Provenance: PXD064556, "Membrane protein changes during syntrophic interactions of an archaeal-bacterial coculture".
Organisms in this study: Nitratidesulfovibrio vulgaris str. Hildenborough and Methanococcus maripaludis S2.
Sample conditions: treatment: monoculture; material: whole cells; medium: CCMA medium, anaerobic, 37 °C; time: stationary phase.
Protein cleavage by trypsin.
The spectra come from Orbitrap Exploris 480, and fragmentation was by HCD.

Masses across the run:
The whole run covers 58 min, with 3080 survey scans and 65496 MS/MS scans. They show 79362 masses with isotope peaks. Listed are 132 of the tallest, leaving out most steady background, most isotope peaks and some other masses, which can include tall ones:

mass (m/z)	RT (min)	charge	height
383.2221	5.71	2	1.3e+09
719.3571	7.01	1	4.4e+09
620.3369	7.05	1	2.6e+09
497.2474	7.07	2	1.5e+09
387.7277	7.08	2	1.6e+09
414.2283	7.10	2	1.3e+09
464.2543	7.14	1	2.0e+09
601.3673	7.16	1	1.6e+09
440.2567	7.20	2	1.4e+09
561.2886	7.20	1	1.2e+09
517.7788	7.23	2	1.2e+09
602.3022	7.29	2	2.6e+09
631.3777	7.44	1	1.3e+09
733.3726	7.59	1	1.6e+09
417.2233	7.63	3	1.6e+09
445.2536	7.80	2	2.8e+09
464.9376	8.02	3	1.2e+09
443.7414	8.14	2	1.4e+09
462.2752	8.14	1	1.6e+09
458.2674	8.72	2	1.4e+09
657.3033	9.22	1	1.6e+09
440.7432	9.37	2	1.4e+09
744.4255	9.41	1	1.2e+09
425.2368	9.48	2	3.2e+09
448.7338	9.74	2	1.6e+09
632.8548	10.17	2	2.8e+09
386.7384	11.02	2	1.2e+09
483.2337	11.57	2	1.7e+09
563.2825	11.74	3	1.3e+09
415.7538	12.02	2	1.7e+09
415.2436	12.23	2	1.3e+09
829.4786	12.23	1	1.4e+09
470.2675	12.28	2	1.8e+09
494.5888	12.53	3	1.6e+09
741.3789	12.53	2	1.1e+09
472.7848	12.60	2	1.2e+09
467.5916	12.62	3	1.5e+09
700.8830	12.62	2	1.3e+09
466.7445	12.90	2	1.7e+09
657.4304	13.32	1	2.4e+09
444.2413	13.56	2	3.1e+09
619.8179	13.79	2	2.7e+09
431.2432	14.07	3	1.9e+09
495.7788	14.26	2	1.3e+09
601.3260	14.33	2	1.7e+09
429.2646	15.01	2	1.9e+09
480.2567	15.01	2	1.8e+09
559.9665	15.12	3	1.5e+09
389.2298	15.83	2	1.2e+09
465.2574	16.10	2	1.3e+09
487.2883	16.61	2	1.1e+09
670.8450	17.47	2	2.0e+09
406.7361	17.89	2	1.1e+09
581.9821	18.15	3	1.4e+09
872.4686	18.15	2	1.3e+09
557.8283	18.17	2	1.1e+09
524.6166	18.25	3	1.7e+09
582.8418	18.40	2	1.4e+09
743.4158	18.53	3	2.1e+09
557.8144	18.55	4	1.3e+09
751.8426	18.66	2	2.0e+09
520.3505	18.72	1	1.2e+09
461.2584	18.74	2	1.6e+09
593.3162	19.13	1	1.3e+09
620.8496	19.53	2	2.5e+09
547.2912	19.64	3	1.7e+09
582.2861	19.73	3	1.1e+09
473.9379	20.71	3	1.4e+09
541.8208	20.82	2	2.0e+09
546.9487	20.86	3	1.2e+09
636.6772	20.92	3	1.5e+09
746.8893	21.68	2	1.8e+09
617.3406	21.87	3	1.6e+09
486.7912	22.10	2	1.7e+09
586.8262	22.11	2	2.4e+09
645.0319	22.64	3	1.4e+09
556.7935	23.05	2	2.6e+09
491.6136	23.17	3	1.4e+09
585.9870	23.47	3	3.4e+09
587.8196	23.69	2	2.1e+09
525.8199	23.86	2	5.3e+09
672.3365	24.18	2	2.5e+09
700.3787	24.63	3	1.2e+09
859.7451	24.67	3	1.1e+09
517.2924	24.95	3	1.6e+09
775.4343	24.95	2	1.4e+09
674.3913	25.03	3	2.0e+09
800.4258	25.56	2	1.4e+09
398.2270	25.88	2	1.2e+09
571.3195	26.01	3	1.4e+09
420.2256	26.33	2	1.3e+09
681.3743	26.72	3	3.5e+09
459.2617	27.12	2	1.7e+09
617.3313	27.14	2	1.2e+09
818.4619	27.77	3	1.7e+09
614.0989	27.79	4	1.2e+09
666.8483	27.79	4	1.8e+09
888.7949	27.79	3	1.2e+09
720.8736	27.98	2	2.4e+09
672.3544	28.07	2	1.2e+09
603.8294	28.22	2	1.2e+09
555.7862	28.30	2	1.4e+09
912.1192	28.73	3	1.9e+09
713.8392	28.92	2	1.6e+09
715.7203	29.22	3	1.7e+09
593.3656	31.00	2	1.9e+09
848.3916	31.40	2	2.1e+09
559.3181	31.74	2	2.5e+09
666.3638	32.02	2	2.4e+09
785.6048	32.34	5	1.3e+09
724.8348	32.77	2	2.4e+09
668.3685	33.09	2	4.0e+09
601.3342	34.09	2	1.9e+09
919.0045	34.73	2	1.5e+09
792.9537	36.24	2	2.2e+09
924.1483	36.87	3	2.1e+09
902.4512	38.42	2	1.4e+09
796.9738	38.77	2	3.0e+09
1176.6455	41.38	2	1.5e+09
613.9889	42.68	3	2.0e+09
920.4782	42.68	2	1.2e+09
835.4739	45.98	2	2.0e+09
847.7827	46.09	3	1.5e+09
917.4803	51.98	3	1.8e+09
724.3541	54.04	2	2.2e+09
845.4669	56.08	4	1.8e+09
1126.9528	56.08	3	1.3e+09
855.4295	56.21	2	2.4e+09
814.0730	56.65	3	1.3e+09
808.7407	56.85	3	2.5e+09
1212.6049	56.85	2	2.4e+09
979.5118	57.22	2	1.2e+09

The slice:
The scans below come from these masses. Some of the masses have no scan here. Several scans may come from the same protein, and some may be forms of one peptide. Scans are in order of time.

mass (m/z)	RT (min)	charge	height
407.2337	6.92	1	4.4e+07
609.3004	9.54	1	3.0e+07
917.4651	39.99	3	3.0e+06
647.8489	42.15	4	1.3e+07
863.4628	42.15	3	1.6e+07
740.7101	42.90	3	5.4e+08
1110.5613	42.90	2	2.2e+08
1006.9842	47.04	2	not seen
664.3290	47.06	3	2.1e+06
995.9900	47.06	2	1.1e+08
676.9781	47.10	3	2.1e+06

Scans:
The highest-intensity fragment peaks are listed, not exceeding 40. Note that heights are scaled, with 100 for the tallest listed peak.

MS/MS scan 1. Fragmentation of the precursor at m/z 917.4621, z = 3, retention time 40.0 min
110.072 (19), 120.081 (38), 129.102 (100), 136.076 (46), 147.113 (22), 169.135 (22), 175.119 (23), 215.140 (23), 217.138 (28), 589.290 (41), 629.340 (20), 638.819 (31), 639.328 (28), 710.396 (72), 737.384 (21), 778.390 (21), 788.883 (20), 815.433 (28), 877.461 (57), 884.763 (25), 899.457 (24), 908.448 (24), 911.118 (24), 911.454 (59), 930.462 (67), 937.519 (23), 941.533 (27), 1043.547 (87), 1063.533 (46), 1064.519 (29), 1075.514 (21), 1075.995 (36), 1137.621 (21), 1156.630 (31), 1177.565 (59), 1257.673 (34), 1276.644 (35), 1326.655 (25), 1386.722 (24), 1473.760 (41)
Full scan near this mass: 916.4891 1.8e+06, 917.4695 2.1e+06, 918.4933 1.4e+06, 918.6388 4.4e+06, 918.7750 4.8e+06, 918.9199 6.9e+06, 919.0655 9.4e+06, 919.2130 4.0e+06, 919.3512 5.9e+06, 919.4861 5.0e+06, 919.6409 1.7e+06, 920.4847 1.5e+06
Matched peaks: 120.081 [imm. F], 129.102 [y1-H2O], 136.076 [imm. Y], 147.113 [y1], 215.140 [internal TL], 217.138 [a2], 589.290 [b10++], 629.340 [y10++], 638.819 [b11++], 737.384 [y12++], 778.390 [b6], 788.883 [b14-NH3++], 815.433 [y6], 877.461 [b7], 899.457 [y15-H2O++], 908.448 [y15++], 911.118 [prec-H2O+++], 911.454 [prec-NH3+++], 930.462 [y7], 1043.547 [y8], 1063.533 [b9], 1156.630 [y9], 1177.565 [b10], 1257.673 [y10], 1276.644 [b11], 1386.722 [y11], 1473.760 [y12]
First choice: MIERTFVGENVSETLIDEYFKTK with an M+1 precursor
Chance of being right: 99%
From: Small ribosomal subunit protein uS3 (rps3, Q6LXE7)

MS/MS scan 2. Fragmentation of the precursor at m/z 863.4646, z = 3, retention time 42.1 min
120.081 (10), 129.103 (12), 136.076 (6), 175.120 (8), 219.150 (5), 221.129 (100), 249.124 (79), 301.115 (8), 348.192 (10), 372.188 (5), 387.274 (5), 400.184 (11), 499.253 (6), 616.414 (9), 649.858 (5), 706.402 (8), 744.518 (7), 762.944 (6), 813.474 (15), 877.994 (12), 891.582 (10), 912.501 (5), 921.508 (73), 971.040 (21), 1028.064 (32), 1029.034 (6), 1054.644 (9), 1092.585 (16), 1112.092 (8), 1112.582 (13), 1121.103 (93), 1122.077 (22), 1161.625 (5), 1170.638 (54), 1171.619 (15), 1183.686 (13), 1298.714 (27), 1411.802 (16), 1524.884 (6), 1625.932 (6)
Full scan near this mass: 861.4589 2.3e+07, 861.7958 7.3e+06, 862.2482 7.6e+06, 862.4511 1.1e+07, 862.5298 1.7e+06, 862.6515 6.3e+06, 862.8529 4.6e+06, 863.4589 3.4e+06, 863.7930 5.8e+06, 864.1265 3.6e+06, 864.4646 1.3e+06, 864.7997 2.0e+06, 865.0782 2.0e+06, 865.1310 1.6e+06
Matched peaks: 120.081 [imm. F], 136.076 [imm. Y], 175.120 [y1], 221.129 [a2], 249.124 [b2], 301.115 [internal GEN], 348.192 [b3], 387.274 [y3], 400.184 [internal VGEN], 616.414 [y5], 649.858 [y10++], 706.402 [y11++], 744.518 [y6], 762.944 [y12++], 813.474 [y13++], 877.994 [y14++], 891.582 [y7], 912.501 [y15-H2O++], 921.508 [y15++], 971.040 [y16++], 1028.064 [y17++], 1054.644 [y8], 1092.585 [y18++], 1112.092 [y19-H2O++], 1112.582 [y19-NH3++], 1121.103 [y19++], 1161.625 [y20-H2O++], 1170.638 [y20++], 1183.686 [y9], 1298.714 [y10], 1411.802 [y11], 1524.884 [y12], 1625.932 [y13]
First choice: TFVGENVSETLIDEYFKTKLVR
Chance of being right: 99%
From: Small ribosomal subunit protein uS3 (rps3, Q6LXE7)

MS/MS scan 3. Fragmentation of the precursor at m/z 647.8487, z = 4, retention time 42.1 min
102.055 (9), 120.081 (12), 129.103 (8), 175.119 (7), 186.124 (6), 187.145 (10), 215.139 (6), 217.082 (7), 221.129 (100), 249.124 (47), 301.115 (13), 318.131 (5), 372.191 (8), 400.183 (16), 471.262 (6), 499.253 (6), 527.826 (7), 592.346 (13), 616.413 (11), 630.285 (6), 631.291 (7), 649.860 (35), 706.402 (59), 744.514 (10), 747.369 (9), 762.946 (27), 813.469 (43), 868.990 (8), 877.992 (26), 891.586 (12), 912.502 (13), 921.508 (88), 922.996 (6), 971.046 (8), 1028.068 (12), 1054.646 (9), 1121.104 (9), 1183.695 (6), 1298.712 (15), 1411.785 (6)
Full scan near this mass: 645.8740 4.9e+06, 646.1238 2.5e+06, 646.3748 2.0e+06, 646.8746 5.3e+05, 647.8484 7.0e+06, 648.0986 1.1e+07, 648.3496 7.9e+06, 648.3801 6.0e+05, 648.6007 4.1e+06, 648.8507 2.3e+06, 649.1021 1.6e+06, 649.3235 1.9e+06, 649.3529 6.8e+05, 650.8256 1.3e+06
Same neutral mass as scan 2, at another charge and at about the same time. Recurring here: scan 2's y11++, y12++, y13++, y14++, y15++, y16++, y17++ and y19++.
Matched peaks: 102.055 [imm. E], 120.081 [imm. F], 175.119 [y1], 187.145 [internal TL-CO], 215.139 [internal TL], 217.082 [internal SE], 221.129 [a2], 249.124 [b2], 301.115 [internal GEN], 318.131 [internal SET], 400.183 [internal VGEN], 527.826 [y8++], 592.346 [y9++], 616.413 [y5], 630.285 [b6-H2O], 649.860 [y10++], 706.402 [y11++], 744.514 [y6], 747.369 [b7], 762.946 [y12++], 813.469 [y13++], 868.990 [y14-H2O++], 877.992 [y14++], 891.586 [y7], 912.502 [y15-H2O++], 921.508 [y15++], 971.046 [y16++], 1028.068 [y17++], 1054.646 [y8], 1121.104 [y19++], 1183.695 [y9], 1298.712 [y10], 1411.785 [y11]
First choice: TFVGENVSETLIDEYFKTKLVR
Chance of being right: 99%
From: Small ribosomal subunit protein uS3 (rps3, Q6LXE7)

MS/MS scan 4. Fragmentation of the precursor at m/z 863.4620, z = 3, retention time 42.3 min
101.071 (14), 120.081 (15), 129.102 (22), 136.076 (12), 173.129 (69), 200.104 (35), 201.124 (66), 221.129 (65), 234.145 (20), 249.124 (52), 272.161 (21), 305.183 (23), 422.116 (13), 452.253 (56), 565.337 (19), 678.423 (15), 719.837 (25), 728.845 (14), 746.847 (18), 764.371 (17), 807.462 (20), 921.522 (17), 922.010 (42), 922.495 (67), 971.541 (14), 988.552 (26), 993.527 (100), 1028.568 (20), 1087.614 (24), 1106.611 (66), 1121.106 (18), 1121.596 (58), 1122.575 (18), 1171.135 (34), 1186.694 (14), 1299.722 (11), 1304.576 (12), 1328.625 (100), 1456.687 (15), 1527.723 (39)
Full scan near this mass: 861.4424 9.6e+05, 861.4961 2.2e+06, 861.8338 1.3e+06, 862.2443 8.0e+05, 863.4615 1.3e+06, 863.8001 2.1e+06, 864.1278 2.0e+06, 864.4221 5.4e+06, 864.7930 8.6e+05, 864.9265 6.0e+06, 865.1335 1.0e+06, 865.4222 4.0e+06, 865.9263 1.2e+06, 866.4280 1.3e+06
The same neutral mass as scan 3, in a different charge state and at about the same time. The peaks in common include that scan's b2, y15++ and y19++.
Matched peaks: 120.081 [imm. F], 136.076 [imm. Y], 221.129 [a2], 249.124 [b2], 921.522 [y15++], 1121.106 [y19++]
First choice: TFVGENVSETLIDEYFKTKLVR
Chance of being right: 60%
Other candidates: other (prob. 40%)
From: Small ribosomal subunit protein uS3 (rps3, Q6LXE7), if the peptide is right

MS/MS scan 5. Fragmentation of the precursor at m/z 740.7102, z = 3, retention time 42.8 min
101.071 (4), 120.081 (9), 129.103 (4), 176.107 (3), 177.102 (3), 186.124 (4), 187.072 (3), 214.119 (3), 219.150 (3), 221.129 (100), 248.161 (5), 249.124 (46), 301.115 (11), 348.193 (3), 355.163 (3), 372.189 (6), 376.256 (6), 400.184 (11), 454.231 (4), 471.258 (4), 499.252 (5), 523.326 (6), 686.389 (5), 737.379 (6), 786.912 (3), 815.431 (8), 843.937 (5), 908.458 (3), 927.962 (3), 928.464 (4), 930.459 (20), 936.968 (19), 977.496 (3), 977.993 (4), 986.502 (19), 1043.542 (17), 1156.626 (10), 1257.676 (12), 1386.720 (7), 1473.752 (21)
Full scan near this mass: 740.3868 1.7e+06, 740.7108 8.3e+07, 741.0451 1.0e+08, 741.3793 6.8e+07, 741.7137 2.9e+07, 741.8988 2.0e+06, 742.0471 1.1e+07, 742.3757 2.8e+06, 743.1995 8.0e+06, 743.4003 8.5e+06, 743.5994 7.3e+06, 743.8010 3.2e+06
Relative to scan 3, this peptide measures about 368.26 Da lighter. The peaks in common include that scan's b2. Moved by the same mass: scan 3's y5 to 248.161 (y2 here), y6 to 376.256 (y3 here), y7 to 523.326 (y4 here), y8 to 686.389 (y5 here), y9 to 815.431 (y6 here).
Matched peaks: 120.081 [imm. F], 129.103 [y1-H2O], 186.124 [internal NV-CO], 187.072 [internal GE], 214.119 [internal NV], 221.129 [a2], 248.161 [y2], 249.124 [b2], 301.115 [internal GEN], 348.193 [b3], 376.256 [y3], 400.184 [internal VGEN], 523.326 [y4], 686.389 [y5], 737.379 [y12++], 786.912 [y13++], 815.431 [y6], 843.937 [y14++], 908.458 [y15++], 927.962 [y16-H2O++], 928.464 [y16-H2O++ 13C], 930.459 [y7], 936.968 [y16++], 977.496 [y17-H2O++], 977.993 [y17-H2O++ 13C], 986.502 [y17++], 1043.542 [y8], 1156.626 [y9], 1257.676 [y10], 1386.720 [y11], 1473.752 [y12]
First choice: TFVGENVSETLIDEYFKTK
Chance of being right: 99%
From: Small ribosomal subunit protein uS3 (rps3, Q6LXE7)

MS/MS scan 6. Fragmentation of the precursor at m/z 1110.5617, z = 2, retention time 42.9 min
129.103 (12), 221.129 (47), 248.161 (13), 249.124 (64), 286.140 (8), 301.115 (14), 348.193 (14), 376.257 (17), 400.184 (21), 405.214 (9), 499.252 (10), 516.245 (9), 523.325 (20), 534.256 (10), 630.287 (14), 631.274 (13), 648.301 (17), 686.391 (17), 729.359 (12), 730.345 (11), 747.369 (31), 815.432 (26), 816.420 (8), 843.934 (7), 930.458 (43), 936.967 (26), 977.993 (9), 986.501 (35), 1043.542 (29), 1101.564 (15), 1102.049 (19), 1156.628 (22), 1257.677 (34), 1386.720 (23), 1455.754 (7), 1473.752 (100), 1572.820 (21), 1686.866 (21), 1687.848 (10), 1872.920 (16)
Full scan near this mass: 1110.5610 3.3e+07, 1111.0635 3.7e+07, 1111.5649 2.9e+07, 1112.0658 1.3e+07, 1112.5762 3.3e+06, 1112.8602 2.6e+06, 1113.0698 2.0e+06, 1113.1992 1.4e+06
Same neutral mass as scan 5, at another charge and at about the same time. Recurring here: scan 5's y8, y9, y10, y11, y12, y14++, y16++ and y17++.
Matched peaks: 129.103 [y1-H2O], 221.129 [a2], 248.161 [y2], 249.124 [b2], 286.140 [internal VGE], 301.115 [internal GEN], 348.193 [b3], 376.257 [y3], 400.184 [internal VGEN], 405.214 [b4], 516.245 [b5-H2O], 523.325 [y4], 534.256 [b5], 630.287 [b6-H2O], 631.274 [b6-NH3], 648.301 [b6], 686.391 [y5], 729.359 [b7-H2O], 730.345 [b7-NH3], 747.369 [b7], 815.432 [y6], 843.934 [y14++], 930.458 [y7], 936.967 [y16++], 986.501 [y17++], 1043.542 [y8], 1101.564 [prec-H2O++], 1102.049 [prec-NH3++], 1156.628 [y9], 1257.677 [y10], 1386.720 [y11], 1473.752 [y12], 1572.820 [y13], 1686.866 [y14], 1872.920 [y16]
First choice: TFVGENVSETLIDEYFKTK
Chance of being right: 99%
From: Small ribosomal subunit protein uS3 (rps3, Q6LXE7)

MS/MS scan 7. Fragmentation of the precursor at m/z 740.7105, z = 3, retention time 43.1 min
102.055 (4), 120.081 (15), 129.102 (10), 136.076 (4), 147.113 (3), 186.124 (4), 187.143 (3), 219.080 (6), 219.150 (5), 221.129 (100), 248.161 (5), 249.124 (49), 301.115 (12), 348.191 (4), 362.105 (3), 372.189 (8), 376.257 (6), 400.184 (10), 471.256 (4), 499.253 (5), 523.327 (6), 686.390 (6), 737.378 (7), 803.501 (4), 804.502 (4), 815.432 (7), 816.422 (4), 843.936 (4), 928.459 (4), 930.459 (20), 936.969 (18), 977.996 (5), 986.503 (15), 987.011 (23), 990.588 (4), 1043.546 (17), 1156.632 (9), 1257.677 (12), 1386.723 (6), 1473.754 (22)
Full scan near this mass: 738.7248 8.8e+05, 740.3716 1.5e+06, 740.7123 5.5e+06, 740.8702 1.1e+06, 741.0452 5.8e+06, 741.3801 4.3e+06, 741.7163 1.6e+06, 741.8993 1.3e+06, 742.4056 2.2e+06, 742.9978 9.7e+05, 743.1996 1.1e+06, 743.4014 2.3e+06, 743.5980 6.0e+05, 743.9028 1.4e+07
Same neutral mass as scan 6, in a different charge state and at about the same time. Shared peaks include scan 6's y8, y9, y10, y11, y12, y14++, y16++ and y17++.
Matched peaks: 102.055 [imm. E], 120.081 [imm. F], 129.102 [y1-H2O], 136.076 [imm. Y], 147.113 [y1], 221.129 [a2], 248.161 [y2], 249.124 [b2], 301.115 [internal GEN], 348.191 [b3], 376.257 [y3], 400.184 [internal VGEN], 523.327 [y4], 686.390 [y5], 737.378 [y12++], 815.432 [y6], 843.936 [y14++], 928.459 [y16-NH3++], 930.459 [y7], 936.969 [y16++], 977.996 [y17-NH3++], 986.503 [y17++], 987.011 [y17++ 13C], 1043.546 [y8], 1156.632 [y9], 1257.677 [y10], 1386.723 [y11], 1473.754 [y12]
First choice: TFVGENVSETLIDEYFKTK
Chance of being right: 99%
From: Small ribosomal subunit protein uS3 (rps3, Q6LXE7)

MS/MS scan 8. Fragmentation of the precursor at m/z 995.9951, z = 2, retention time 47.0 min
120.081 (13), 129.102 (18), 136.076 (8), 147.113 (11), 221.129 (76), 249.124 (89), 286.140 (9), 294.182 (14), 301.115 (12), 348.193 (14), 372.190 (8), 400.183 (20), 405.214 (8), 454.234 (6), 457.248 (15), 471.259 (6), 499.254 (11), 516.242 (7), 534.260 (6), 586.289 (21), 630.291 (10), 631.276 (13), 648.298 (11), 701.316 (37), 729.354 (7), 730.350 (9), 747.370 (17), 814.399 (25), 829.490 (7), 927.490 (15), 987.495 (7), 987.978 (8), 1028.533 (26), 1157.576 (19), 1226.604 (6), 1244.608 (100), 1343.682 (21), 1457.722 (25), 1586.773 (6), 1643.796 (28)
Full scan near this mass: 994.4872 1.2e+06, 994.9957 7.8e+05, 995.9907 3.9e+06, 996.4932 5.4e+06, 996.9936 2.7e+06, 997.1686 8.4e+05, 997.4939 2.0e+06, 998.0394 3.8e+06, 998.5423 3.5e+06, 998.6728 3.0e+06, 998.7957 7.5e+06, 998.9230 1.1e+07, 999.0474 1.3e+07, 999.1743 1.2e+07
Relative to scan 5, the neutral mass is about 229.13 Da lighter. Shared peaks include that scan's b2 and b3. Moved by the same mass: scan 5's y5 to 457.248 (y3 here), y6 to 586.289 (y4 here), y7 to 701.316 (y5 here), y8 to 814.399 (y6 here), y9 to 927.490 (y7 here).
Matched peaks: 120.081 [imm. F], 129.102 [y1-H2O], 136.076 [imm. Y], 147.113 [y1], 221.129 [a2], 249.124 [b2], 286.140 [internal VGE], 294.182 [y2], 301.115 [internal GEN], 348.193 [b3], 400.183 [internal VGEN], 405.214 [b4], 457.248 [y3], 516.242 [b5-H2O], 534.260 [b5], 586.289 [y4], 630.291 [b6-H2O], 631.276 [b6-NH3], 648.298 [b6], 701.316 [y5], 730.350 [b7-NH3], 747.370 [b7], 814.399 [y6], 927.490 [y7], 1028.533 [y8], 1157.576 [y9], 1226.604 [y10-H2O], 1244.608 [y10], 1343.682 [y11], 1457.722 [y12], 1586.773 [y13], 1643.796 [y14]
First choice: TFVGENVSETLIDEYFK
Chance of being right: 99%
From: Small ribosomal subunit protein uS3 (rps3, Q6LXE7)

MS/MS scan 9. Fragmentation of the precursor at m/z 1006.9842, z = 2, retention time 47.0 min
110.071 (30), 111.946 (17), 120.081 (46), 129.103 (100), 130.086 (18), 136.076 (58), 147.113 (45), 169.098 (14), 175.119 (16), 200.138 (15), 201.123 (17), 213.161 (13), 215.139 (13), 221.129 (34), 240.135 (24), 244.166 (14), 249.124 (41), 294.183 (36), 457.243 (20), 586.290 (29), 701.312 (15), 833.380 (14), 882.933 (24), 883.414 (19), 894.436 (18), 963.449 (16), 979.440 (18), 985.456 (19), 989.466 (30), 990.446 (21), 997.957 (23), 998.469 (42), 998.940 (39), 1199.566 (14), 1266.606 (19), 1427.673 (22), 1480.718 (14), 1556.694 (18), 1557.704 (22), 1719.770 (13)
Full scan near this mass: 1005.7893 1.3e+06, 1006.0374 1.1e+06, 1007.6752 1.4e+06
Matched peaks: none
First choice: unknown

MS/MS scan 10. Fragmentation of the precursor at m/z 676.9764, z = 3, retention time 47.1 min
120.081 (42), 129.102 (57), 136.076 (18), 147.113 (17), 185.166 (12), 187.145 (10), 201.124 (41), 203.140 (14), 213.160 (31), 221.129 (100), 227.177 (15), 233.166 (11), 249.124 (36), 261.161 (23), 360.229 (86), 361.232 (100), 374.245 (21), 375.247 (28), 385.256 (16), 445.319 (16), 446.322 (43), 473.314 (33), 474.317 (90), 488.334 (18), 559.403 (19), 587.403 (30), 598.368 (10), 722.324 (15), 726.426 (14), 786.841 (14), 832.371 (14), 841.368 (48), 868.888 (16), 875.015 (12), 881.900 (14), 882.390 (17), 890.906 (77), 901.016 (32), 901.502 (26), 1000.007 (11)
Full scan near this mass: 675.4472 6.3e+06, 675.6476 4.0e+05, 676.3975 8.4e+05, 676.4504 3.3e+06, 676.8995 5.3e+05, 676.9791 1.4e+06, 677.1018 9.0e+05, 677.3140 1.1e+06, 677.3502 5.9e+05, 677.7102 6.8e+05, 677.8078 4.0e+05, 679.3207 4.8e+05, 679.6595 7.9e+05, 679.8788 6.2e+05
Matched peaks: none
First choice: unidentified

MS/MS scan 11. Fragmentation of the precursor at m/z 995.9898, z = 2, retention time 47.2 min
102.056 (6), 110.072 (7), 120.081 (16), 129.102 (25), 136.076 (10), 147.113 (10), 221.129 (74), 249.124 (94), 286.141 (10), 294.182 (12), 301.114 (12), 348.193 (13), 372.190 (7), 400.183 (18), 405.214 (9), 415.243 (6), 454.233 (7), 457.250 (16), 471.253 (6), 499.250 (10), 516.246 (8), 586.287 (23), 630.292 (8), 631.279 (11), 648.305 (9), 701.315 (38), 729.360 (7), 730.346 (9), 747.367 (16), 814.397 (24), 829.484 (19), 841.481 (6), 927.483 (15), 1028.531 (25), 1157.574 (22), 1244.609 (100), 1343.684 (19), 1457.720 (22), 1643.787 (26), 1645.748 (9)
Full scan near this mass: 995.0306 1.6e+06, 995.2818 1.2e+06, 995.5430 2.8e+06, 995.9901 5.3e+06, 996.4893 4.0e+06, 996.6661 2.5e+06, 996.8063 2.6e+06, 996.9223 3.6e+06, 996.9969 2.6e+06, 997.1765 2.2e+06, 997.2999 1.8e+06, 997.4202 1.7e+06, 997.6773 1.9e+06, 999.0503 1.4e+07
The same precursor as scan 8 and at about the same time. The peaks in common include scan 8's y6, y7, y8, y9, y10, y11, y12 and y14.
Matched peaks: 102.056 [imm. E], 120.081 [imm. F], 129.102 [y1-H2O], 136.076 [imm. Y], 147.113 [y1], 221.129 [a2], 249.124 [b2], 286.141 [internal VGE], 294.182 [y2], 301.114 [internal GEN], 348.193 [b3], 400.183 [internal VGEN], 405.214 [b4], 457.250 [y3], 516.246 [b5-H2O], 586.287 [y4], 630.292 [b6-H2O], 631.279 [b6-NH3], 648.305 [b6], 701.315 [y5], 729.360 [y12++], 730.346 [b7-NH3], 747.367 [b7], 814.397 [y6], 927.483 [y7], 1028.531 [y8], 1157.574 [y9], 1244.609 [y10], 1343.684 [y11], 1457.720 [y12], 1643.787 [y14]
First choice: TFVGENVSETLIDEYFK
Chance of being right: 99%
From: Small ribosomal subunit protein uS3 (rps3, Q6LXE7)

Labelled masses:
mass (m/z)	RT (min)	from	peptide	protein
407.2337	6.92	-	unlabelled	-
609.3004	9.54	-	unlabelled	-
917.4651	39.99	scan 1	MIERTFVGENVSETLIDEYFKTK with an M+1 precursor	rps3
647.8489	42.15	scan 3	TFVGENVSETLIDEYFKTKLVR	rps3
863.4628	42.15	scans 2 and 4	TFVGENVSETLIDEYFKTKLVR	rps3
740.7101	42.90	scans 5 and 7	TFVGENVSETLIDEYFKTK	rps3
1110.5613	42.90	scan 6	TFVGENVSETLIDEYFKTK	rps3
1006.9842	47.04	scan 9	unlabelled	-
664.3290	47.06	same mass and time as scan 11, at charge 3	TFVGENVSETLIDEYFK	rps3
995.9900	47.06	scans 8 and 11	TFVGENVSETLIDEYFK	rps3
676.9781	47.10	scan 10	unlabelled	-

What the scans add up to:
- Scans 1, 2, 3, 5, 6, 7, 8 and 11: 4 peptides of Small ribosomal subunit protein uS3 (rps3, Q6LXE7). These scans cover residues 1-26 of its 211 residues. Scan 4 may belong here too.